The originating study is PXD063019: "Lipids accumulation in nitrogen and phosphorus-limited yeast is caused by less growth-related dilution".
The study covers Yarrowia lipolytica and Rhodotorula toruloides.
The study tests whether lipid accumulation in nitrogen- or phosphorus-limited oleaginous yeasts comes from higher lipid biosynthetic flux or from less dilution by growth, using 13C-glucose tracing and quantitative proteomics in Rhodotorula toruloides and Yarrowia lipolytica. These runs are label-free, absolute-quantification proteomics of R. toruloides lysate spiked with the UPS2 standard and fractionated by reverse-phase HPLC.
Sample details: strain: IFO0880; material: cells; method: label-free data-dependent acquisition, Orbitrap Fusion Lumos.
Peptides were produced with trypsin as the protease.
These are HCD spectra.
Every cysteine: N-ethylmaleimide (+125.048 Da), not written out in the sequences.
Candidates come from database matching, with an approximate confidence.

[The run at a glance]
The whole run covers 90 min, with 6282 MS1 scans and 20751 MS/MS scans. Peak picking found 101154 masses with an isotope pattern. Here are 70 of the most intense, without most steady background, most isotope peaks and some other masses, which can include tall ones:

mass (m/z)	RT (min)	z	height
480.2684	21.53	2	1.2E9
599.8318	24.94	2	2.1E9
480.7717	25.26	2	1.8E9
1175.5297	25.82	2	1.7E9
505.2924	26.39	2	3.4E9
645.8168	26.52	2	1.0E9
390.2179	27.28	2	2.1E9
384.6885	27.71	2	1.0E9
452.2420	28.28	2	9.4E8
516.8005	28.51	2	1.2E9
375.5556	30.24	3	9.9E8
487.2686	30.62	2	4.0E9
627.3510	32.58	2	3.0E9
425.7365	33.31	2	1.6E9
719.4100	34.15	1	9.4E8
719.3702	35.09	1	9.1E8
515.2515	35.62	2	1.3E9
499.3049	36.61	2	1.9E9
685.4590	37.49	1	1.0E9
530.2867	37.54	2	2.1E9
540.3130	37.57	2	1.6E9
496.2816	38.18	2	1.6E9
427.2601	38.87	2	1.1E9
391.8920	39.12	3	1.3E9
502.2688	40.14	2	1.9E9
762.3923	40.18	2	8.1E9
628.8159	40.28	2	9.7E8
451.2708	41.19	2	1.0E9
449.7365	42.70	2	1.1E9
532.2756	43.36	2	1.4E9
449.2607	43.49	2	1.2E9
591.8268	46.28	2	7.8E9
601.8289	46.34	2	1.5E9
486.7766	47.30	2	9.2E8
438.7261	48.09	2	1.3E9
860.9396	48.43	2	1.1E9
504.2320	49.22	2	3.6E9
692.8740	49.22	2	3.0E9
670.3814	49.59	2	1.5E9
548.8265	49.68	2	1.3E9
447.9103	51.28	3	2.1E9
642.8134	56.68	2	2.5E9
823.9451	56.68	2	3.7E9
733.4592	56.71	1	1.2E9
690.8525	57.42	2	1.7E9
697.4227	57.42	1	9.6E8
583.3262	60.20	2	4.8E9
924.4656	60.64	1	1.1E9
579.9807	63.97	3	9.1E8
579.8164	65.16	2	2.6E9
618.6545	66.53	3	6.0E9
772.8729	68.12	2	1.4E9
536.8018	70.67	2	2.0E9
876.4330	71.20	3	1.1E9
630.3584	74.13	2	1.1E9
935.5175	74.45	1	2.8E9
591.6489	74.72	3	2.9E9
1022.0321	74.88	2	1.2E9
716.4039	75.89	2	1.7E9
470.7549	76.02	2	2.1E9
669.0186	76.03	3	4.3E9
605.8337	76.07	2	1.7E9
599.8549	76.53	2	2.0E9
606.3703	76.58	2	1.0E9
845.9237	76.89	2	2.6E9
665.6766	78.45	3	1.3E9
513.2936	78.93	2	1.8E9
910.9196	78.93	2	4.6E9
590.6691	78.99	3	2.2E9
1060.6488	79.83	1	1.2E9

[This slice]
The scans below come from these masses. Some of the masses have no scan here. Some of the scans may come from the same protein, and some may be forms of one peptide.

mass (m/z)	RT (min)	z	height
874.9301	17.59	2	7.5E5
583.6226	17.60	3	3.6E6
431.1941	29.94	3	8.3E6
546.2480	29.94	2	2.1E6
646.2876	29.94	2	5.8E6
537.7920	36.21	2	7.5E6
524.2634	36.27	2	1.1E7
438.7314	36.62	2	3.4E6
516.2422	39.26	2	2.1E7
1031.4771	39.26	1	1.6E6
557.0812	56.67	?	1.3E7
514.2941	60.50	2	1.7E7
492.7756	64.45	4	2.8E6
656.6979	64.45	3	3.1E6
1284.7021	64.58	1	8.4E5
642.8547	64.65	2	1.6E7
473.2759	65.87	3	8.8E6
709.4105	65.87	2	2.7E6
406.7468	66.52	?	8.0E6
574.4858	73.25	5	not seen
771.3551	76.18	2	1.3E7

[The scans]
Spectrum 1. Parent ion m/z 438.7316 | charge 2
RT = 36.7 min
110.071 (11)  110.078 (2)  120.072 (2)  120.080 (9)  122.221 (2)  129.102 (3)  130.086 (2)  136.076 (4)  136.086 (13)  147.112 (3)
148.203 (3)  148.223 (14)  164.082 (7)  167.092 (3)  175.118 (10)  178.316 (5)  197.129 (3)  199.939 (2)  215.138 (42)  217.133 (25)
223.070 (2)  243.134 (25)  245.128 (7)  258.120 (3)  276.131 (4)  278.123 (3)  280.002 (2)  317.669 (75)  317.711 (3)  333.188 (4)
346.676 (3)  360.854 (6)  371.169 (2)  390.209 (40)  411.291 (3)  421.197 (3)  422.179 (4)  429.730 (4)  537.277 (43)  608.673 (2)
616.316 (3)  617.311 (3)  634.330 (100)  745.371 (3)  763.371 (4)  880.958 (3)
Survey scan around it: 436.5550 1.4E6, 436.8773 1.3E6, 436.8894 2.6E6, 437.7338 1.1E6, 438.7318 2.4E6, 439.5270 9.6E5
Annotated peaks:
175.12	y1
333.19	y3
390.21	y4
537.28	y5
634.33	y6
317.67	y6++
763.37	y7
243.13	b2
616.32	y6-H2O
215.14	a2
429.73	parent-H2O++
217.13	internal-PF-CO
245.13	internal-PF
120.08	Imm-F
Suggested sequence: IEPFGSAR (0.99)
Source protein: polynucleotide adenylyltransferase (FGENESH: predicted gene_10.208, A0A0K3CM36)

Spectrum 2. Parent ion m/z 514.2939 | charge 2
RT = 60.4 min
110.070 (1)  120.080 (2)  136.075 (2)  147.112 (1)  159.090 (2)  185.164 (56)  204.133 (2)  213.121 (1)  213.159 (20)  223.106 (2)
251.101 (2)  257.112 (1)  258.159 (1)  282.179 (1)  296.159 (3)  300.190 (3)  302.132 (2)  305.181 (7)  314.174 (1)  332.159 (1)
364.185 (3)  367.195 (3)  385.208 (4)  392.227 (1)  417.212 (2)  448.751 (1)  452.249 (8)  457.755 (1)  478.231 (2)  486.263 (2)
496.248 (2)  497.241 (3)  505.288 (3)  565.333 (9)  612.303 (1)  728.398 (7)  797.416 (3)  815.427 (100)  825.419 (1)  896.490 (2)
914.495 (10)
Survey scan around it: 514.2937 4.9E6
Annotated peaks:
147.11	y1
204.13	y2
305.18	y3
452.25	y4
565.33	y5
728.40	y6
815.43	y7
914.50	y8
457.76	y8++
213.16	b2
300.19	b3
797.42	y7-H2O
896.49	y8-H2O
282.18	b3-H2O
185.16	a2
505.29	parent-H2O++
223.11	internal-SY-CO
251.10	internal-SY
364.19	internal-SYL
120.08	Imm-F
136.08	Imm-Y
Suggested sequence: LVSYLFTGK (0.99)
Source protein: Cleft lip and palate associated transmembrane protein (FGENESH: predicted gene_12.90, A0A0K3CK40)

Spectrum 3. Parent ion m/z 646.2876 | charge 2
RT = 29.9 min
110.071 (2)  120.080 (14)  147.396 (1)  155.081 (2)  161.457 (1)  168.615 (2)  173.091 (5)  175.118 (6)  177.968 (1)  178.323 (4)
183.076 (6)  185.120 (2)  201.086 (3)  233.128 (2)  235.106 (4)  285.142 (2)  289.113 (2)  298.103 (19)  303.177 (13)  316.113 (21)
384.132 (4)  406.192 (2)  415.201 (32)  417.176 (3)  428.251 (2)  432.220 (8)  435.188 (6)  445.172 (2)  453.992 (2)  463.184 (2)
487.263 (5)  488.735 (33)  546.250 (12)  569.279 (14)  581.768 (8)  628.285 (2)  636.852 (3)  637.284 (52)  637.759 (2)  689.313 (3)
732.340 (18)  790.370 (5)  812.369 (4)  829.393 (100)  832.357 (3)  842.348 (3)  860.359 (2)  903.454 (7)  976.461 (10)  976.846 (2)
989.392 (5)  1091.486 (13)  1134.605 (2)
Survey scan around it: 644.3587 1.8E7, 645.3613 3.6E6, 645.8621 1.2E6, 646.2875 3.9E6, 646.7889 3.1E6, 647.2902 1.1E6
Annotated peaks:
175.12	y1
303.18	y2
432.22	y3
569.28	y4
732.34	y5
829.39	y6
415.20	y6++
976.46	y7
488.74	y7++
1091.49	y8
546.25	y8++
581.77	y9++
201.09	b2
316.11	b3
463.18	b4
860.36	b7
989.39	b8
812.37	y6-NH3
406.19	y6-H2O++
183.08	b2-H2O
298.10	b3-H2O
445.17	b4-H2O
842.35	b7-H2O
173.09	a2
435.19	a4
832.36	a7
637.28	parent-H2O++
110.07	Imm-H
120.08	Imm-F
Suggested sequence: EADFPYHEQR (0.99)
Source protein: Protein phosphatase 1 regulatory subunit 7 (FGENESH: predicted gene_8.81, A0A0K3CIQ9)

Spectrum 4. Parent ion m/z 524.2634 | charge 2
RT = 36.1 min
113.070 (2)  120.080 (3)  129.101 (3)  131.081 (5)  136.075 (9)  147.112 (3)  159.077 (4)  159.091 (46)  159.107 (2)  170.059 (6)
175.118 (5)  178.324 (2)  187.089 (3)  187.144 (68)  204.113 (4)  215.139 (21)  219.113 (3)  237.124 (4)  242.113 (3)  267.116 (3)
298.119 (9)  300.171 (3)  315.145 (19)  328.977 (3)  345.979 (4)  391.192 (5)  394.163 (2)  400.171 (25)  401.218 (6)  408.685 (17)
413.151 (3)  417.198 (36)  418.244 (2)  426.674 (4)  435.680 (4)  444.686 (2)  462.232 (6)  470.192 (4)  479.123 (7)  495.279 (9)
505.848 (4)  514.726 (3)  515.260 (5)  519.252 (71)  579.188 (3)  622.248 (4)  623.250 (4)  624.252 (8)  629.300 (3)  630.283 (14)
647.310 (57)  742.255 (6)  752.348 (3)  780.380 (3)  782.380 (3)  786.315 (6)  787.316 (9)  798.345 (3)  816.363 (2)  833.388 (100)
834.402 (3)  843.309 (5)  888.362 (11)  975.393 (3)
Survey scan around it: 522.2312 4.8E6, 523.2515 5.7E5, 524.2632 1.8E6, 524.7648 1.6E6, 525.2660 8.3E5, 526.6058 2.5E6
Annotated peaks:
175.12	y1
391.19	y3
462.23	y4
519.25	y5
647.31	y6
833.39	y7
417.20	y7++
215.14	b2
401.22	b3
629.30	y6-H2O
630.28	y6-NH3
816.36	y7-NH3
408.69	y7-NH3++
187.14	a2
515.26	parent-H2O++
131.08	internal-AS-CO
159.08	internal-AS
300.17	internal-LW
315.15	internal-WQ
159.09	Imm-W
Suggested sequence: TLWQGASER (0.95)
Source protein: non-specific serine/threonine protein kinase (FGENESH: predicted gene_9.87, A0A0K3CKC1)

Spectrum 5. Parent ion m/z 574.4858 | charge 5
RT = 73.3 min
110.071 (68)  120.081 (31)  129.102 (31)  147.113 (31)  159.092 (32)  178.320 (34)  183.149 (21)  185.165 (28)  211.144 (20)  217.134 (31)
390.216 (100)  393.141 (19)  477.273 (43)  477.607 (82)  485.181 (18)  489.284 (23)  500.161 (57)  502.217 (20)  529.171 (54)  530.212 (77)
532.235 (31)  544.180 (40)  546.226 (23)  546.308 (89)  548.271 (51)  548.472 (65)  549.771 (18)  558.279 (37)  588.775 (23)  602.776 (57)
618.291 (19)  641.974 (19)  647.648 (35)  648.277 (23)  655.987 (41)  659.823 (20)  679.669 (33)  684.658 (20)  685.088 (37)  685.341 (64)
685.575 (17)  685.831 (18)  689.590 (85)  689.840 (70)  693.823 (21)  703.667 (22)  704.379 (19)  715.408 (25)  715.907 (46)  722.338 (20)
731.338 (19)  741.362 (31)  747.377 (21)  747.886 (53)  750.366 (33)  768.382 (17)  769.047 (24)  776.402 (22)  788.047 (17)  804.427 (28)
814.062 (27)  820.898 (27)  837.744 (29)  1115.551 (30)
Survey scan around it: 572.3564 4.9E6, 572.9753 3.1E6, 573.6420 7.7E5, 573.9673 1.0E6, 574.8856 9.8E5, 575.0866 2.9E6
Annotated peaks:
147.11	y1
390.22	y3
489.28	y4
546.31	y5
704.38	y7
1115.55	y11
558.28	y11++
776.40	y15++
768.38	y20+++
814.06	y21+++
837.74	y22+++
211.14	b2
602.78	b9++
655.99	b16+++
679.67	b17+++
741.36	b19+++
129.10	y1-H2O
549.77	y11-NH3++
618.29	y12-NH3++
750.37	b12-H2O++
183.15	a2
110.07	Imm-H
120.08	Imm-F
159.09	Imm-W
Suggested sequence: IPFAHCSWHIISVHPDAQGTGVGWK (0.99)
Source protein: Acyl-CoA N-acyltransferase (FGENESH: predicted gene_3.32, A0A0K3CAZ7)

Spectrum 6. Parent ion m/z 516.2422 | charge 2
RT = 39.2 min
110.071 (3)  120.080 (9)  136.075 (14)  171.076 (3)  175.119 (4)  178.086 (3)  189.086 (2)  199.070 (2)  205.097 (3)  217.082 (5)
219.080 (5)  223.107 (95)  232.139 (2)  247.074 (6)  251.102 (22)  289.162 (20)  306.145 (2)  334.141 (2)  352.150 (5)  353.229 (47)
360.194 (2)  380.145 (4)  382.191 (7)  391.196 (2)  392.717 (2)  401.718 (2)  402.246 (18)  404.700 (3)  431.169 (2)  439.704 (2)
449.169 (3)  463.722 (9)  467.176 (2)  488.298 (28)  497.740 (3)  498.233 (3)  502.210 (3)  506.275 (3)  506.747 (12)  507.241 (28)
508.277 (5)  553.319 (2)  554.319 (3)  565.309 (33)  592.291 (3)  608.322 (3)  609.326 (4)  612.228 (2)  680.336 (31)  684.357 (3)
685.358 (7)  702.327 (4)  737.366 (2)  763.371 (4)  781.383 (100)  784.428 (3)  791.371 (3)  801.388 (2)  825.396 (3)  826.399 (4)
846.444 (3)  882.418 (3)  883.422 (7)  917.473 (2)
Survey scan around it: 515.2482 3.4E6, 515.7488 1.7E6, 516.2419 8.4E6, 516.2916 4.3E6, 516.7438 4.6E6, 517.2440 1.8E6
Annotated peaks:
175.12	y1
232.14	y2
289.16	y3
402.25	y4
565.31	y5
680.34	y6
781.38	y7
391.20	y7++
251.10	b2
352.15	b3
467.18	b4
763.37	y7-H2O
382.19	y7-H2O++
463.72	y8-H2O++
334.14	b3-H2O
449.17	b4-H2O
612.23	b5-H2O
223.11	a2
507.24	parent-H2O++
189.09	internal-TD-CO
199.07	internal-TD-H2O
217.08	internal-TD
380.15	internal-YTD
136.08	Imm-Y
Suggested sequence: SYTDYIGGR (0.99)
Source protein: Acyltransferase (AAT19DRAFT_13369, A0A2T0AEC2)

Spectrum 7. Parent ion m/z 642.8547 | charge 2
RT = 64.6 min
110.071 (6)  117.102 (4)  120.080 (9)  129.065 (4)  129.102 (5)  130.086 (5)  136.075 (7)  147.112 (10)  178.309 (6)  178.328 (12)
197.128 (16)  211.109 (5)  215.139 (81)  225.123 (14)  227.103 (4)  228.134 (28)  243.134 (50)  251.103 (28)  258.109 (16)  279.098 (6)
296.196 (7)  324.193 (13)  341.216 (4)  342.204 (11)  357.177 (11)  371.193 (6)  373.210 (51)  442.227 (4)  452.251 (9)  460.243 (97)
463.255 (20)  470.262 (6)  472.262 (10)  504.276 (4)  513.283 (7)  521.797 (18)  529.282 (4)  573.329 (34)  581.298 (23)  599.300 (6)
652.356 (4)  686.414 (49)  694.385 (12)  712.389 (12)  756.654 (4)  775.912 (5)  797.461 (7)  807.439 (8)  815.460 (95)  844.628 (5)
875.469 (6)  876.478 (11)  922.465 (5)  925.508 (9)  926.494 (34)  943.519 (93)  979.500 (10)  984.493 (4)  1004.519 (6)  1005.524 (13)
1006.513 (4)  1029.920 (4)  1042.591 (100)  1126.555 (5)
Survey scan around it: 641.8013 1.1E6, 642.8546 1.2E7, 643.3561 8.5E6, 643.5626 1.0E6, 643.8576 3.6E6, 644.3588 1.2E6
Annotated peaks:
147.11	y1
373.21	y3
460.24	y4
573.33	y5
686.41	y6
815.46	y7
943.52	y8
472.26	y8++
1042.59	y9
521.80	y9++
243.13	b2
342.20	b3
470.26	b4
599.30	b5
712.39	b6
129.10	y1-H2O
130.09	y1-NH3
442.23	y4-H2O
797.46	y7-H2O
925.51	y8-H2O
926.49	y8-NH3
463.26	y8-H2O++
513.28	y9-NH3++
225.12	b2-H2O
324.19	b3-H2O
452.25	b4-H2O
581.30	b5-H2O
694.39	b6-H2O
215.14	a2
227.10	internal-PE
228.13	internal-VQ
258.11	internal-QE
357.18	internal-VQE
371.19	internal-QEL
Suggested sequence: EIVQELLSPEK (0.99)
Source protein: non-specific serine/threonine protein kinase (FGENESH: predicted gene_9.87, A0A0K3CKC1)

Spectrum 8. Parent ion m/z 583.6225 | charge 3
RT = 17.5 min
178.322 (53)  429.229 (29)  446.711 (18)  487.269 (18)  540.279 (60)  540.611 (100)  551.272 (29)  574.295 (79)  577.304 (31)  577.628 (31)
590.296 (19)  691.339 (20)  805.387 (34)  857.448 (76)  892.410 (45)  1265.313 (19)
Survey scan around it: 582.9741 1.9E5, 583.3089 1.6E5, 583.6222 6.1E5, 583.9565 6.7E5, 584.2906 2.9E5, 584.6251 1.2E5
Annotated peaks:
487.27	y5
574.30	y6
857.45	y9
429.23	y9++
590.30	b6
691.34	b7
805.39	b8
892.41	b9
446.71	b9++
Suggested sequence: RASTSSTNSPSVSAGPSR (0.90)
Source protein: Proteophosphoglycan ppg4 (FGENESH: predicted gene_3.478, A0A0K3CG42)

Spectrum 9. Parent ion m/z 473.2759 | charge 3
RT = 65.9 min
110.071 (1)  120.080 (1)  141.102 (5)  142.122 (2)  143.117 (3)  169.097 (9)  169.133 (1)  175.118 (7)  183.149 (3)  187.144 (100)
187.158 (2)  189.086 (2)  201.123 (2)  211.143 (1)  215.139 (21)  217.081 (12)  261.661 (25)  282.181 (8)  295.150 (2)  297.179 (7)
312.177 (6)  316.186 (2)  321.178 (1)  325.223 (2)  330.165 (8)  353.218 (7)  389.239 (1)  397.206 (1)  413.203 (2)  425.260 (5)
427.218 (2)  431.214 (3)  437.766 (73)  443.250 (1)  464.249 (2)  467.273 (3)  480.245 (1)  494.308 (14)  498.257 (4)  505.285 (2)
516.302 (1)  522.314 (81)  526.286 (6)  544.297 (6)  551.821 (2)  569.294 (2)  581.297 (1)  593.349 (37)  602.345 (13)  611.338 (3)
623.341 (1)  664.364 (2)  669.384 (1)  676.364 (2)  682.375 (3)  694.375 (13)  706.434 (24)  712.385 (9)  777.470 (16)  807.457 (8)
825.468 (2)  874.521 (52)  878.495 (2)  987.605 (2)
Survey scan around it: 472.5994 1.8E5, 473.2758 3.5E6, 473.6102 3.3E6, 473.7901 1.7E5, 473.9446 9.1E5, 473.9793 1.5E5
Annotated peaks:
175.12	y1
312.18	y2
425.26	y3
522.31	y4
261.66	y4++
593.35	y5
297.18	y5++
706.43	y6
777.47	y7
389.24	y7++
874.52	y8
437.77	y8++
987.61	y9
494.31	y9++
551.82	y10++
602.35	y11++
215.14	b2
316.19	b3
431.21	b4
544.30	b5
712.39	b7
825.47	b8
295.15	y2-NH3
505.29	y4-NH3
413.20	b4-H2O
526.29	b5-H2O
623.34	b6-H2O
694.38	b7-H2O
807.46	b8-H2O
878.50	b9-H2O
187.14	a2
516.30	a5
467.27	parent-H2O+++
141.10	internal-PA-CO
169.10	internal-PA
183.15	internal-LP-CO
189.09	internal-TD-CO
211.14	internal-LP
217.08	internal-TD
282.18	internal-LPA
330.17	internal-LTD
353.22	internal-PALA
397.21	internal-DLPA
427.22	internal-TDLP
443.25	internal-LTDL
110.07	Imm-H
Suggested sequence: TLTDLPALAPIHR (0.99)
Source protein: Acyl-CoA N-acyltransferase (FGENESH: predicted gene_3.32, A0A0K3CAZ7)

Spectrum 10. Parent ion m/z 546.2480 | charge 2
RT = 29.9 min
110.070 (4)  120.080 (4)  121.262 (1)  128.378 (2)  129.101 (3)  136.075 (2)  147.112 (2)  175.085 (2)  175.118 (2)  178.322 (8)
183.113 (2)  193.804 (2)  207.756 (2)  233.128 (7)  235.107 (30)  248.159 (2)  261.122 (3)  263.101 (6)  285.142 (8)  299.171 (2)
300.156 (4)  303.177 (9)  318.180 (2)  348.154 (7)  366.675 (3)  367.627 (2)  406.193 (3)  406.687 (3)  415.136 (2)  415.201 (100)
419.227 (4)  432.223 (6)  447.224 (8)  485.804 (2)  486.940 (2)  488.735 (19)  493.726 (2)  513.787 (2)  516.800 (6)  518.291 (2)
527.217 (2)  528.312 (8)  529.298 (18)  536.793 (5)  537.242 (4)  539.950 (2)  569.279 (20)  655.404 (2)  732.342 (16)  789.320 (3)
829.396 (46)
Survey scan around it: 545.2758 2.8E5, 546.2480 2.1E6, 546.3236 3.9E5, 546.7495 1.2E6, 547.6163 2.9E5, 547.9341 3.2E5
Compared with scan 3, this peptide measures about 200.08 Da lighter. The two peak together, so the shorter may have broken off the longer in the ion source. Shared peaks include that scan's y1, y2, y3, y4, y5, y6, y6++ and y7++. Shifted by that mass: scan 3's b4 to 263.10 (b2 here), b8 to 789.32 (b6 here).
Annotated peaks:
175.12	y1
303.18	y2
432.22	y3
569.28	y4
285.14	y4++
732.34	y5
366.68	y5++
829.40	y6
415.20	y6++
488.74	y7++
263.10	b2
789.32	b6
406.19	y6-H2O++
406.69	y6-NH3++
235.11	a2
537.24	parent-H2O++
233.13	internal-PY-CO
261.12	internal-PY
110.07	Imm-H
120.08	Imm-F
136.08	Imm-Y
Suggested sequence: DFPYHEQR (0.99)
Source protein: Protein phosphatase 1 regulatory subunit 7 (FGENESH: predicted gene_8.81, A0A0K3CIQ9)

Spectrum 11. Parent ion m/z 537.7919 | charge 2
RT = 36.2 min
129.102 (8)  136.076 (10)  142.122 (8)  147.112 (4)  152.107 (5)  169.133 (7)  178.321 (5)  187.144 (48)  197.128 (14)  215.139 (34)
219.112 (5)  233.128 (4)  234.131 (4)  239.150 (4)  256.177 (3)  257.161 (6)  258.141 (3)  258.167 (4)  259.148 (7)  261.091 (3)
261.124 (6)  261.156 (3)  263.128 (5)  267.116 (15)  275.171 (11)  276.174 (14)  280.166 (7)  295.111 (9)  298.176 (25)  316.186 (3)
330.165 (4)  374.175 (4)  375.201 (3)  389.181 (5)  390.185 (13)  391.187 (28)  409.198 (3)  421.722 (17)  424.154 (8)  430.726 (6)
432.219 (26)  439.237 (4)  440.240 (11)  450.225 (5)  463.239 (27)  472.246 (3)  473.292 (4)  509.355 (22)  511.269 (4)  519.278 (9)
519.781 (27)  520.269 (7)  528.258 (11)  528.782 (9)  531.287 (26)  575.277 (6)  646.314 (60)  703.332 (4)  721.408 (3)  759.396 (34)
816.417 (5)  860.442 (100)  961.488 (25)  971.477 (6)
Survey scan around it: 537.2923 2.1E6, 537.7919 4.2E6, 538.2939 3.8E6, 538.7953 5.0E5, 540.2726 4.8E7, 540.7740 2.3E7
Annotated peaks:
147.11	y1
261.16	y2
375.20	y3
432.22	y4
531.29	y5
646.31	y6
759.40	y7
860.44	y8
430.73	y8++
961.49	y9
215.14	b2
316.19	b3
129.10	y1-H2O
421.72	y8-H2O++
472.25	y9-H2O++
197.13	b2-H2O
298.18	b3-H2O
187.14	a2
528.78	parent-H2O++
330.17	internal-TLD
Suggested sequence: LTTLDVGNNK (0.99)
Source protein: Protein phosphatase 1 regulatory subunit 7 (FGENESH: predicted gene_8.81, A0A0K3CIQ9)

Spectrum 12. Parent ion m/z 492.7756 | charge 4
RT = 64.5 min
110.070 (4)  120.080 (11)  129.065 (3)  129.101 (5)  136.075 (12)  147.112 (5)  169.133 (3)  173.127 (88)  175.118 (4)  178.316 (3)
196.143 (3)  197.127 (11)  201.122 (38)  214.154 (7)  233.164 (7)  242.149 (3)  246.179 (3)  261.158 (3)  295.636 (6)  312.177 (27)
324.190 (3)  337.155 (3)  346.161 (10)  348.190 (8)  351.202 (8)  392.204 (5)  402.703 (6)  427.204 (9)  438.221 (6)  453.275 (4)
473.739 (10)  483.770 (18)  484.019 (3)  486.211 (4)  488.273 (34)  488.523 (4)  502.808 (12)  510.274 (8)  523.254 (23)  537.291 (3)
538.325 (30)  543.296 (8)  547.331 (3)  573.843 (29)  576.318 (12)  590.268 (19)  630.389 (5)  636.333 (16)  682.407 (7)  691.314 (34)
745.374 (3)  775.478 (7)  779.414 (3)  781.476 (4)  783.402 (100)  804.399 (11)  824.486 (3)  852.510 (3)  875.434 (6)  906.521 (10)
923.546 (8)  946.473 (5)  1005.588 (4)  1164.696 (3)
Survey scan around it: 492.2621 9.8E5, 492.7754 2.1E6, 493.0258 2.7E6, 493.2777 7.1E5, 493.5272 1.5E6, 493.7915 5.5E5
Annotated peaks:
175.12	y1
312.18	y2
427.20	y3
590.27	y4
295.64	y4++
691.31	y5
346.16	y5++
804.40	y6
402.70	y6++
875.43	y7
438.22	y7++
946.47	y8
473.74	y8++
510.27	y13+++
543.30	y14+++
576.32	y15+++
242.15	b2
923.55	b8
547.33	b10++
1164.70	b11
337.16	y5-H2O++
324.19	b3-NH3
775.48	b7-NH3
906.52	b8-NH3
453.28	b8-H2O++
1005.59	b9-NH3
502.81	b9-H2O++
538.33	b10-H2O++
573.84	b11-H2O++
630.39	b12-H2O++
214.15	a2
488.27	parent-H2O++++
488.52	parent-NH3++++
169.13	internal-PV-CO
197.13	internal-PV
110.07	Imm-H
136.08	Imm-Y
Suggested sequence: QIVVRPVMVAALTYDHR (0.99)
Source protein: dihydrolipoyllysine-residue succinyltransferase (AAT19DRAFT_12116, A0A2T0AFC5)

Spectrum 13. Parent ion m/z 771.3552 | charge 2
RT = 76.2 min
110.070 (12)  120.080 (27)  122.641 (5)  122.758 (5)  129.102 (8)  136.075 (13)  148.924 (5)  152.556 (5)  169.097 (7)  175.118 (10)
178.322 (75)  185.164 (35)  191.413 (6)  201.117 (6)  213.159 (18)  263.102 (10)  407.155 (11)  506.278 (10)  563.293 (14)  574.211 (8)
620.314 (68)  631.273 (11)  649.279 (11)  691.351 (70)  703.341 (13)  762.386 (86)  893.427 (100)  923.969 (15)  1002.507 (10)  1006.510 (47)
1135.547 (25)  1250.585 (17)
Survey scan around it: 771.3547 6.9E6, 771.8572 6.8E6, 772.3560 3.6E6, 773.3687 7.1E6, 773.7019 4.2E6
Annotated peaks:
175.12	y1
563.29	y5
620.31	y6
691.35	y7
762.39	y8
893.43	y9
1006.51	y10
1135.55	y11
1250.59	y12
407.16	b4
649.28	b6
631.27	b6-H2O
263.10	internal-FD
120.08	Imm-F
Suggested sequence: GSFDELMAAGGPFSR (0.99)
Source protein: ABC transporter (AAT19DRAFT_8693, A0A2T0AHY5)

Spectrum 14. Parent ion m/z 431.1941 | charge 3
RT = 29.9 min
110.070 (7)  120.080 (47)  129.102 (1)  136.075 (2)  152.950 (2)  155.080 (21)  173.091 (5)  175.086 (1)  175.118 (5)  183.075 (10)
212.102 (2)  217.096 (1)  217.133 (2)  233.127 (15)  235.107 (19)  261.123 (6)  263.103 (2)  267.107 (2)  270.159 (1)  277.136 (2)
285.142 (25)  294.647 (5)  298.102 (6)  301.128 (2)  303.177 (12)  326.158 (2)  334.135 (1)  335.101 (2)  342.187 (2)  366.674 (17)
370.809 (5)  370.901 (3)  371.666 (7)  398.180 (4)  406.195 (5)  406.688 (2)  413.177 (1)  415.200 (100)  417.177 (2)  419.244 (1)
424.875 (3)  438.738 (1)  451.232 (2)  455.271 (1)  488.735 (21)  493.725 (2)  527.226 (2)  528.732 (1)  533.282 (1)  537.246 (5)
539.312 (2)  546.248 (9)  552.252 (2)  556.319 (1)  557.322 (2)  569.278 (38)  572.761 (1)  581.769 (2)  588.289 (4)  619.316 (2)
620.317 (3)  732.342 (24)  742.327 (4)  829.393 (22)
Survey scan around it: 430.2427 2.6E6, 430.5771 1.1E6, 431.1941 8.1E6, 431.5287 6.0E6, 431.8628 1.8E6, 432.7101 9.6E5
The same neutral mass as scan 3, in a different charge state and at about the same time. The peaks in common include scan 3's y2, y4, y5, y6, y6++, y7++, y8++ and y9++.
Annotated peaks:
175.12	y1
303.18	y2
569.28	y4
285.14	y4++
732.34	y5
366.67	y5++
829.39	y6
415.20	y6++
488.74	y7++
326.16	y7+++
546.25	y8++
581.77	y9++
552.25	y4-NH3
406.20	y6-H2O++
406.69	y6-NH3++
537.25	y8-H2O++
572.76	y9-H2O++
183.08	b2-H2O
298.10	b3-H2O
173.09	a2
233.13	internal-PY-CO
235.11	internal-DF-CO
261.12	internal-PY
263.10	internal-DF
267.11	internal-HE
301.13	internal-YH
398.18	internal-PYH
527.23	internal-PYHE
110.07	Imm-H
120.08	Imm-F
136.08	Imm-Y
Suggested sequence: EADFPYHEQR (0.99)
Source protein: Protein phosphatase 1 regulatory subunit 7 (FGENESH: predicted gene_8.81, A0A0K3CIQ9)
Further peaks fit a co-eluting peptide: RANITISNSVGR/3 at m/z 429.91, with b3 342.19, b4 455.27, b5 556.32, y6 619.32

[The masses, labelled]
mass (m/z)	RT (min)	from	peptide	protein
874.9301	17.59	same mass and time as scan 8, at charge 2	RASTSSTNSPSVSAGPSR	Proteophosphoglycan ppg4 (A0A0K3CG42)
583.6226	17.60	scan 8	RASTSSTNSPSVSAGPSR	Proteophosphoglycan ppg4 (A0A0K3CG42)
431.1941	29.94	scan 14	EADFPYHEQR	Protein phosphatase 1 regulatory subunit 7 (A0A0K3CIQ9)
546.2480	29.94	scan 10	DFPYHEQR	Protein phosphatase 1 regulatory subunit 7 (A0A0K3CIQ9)
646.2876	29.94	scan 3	EADFPYHEQR	Protein phosphatase 1 regulatory subunit 7 (A0A0K3CIQ9)
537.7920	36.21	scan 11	LTTLDVGNNK	Protein phosphatase 1 regulatory subunit 7 (A0A0K3CIQ9)
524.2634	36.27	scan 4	TLWQGASER	non-specific serine/threonine protein kinase (A0A0K3CKC1)
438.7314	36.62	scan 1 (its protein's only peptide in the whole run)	IEPFGSAR	polynucleotide adenylyltransferase (A0A0K3CM36) (rests on one peptide)
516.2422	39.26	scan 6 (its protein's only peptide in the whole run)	SYTDYIGGR	Acyltransferase (A0A2T0AEC2) (rests on one peptide)
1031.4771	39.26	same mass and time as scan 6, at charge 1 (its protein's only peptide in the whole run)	SYTDYIGGR	Acyltransferase (A0A2T0AEC2) (rests on one peptide)
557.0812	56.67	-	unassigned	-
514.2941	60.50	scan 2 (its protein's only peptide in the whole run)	LVSYLFTGK	Cleft lip and palate associated transmembrane protein (A0A0K3CK40) (rests on one peptide)
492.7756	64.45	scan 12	QIVVRPVMVAALTYDHR	dihydrolipoyllysine-residue succinyltransferase (A0A2T0AFC5)
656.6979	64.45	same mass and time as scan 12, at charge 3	QIVVRPVMVAALTYDHR	dihydrolipoyllysine-residue succinyltransferase (A0A2T0AFC5)
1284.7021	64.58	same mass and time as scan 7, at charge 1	EIVQELLSPEK	non-specific serine/threonine protein kinase (A0A0K3CKC1)
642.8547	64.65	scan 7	EIVQELLSPEK	non-specific serine/threonine protein kinase (A0A0K3CKC1)
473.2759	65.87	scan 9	TLTDLPALAPIHR	Acyl-CoA N-acyltransferase (A0A0K3CAZ7)
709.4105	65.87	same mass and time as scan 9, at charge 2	TLTDLPALAPIHR	Acyl-CoA N-acyltransferase (A0A0K3CAZ7)
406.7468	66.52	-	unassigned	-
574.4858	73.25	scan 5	IPFAHCSWHIISVHPDAQGTGVGWK	Acyl-CoA N-acyltransferase (A0A0K3CAZ7)
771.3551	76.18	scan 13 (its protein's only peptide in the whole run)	GSFDELMAAGGPFSR	ABC transporter (A0A2T0AHY5) (rests on one peptide)

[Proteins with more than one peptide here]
- Scans 3, 10, 11 and 14: 3 peptides of Protein phosphatase 1 regulatory subunit 7 (FGENESH: predicted gene_8.81, A0A0K3CIQ9). These scans cover residues 204-213 and 392-401 of its 480 residues.
- Scans 4 and 7: 2 peptides of non-specific serine/threonine protein kinase (FGENESH: predicted gene_9.87, A0A0K3CKC1). These scans cover residues 353-372 of its 1095 residues.
- Scans 5 and 9: 2 peptides of Acyl-CoA N-acyltransferase (FGENESH: predicted gene_3.32, A0A0K3CAZ7). These scans cover residues 206-218 and 318-342 of its 402 residues.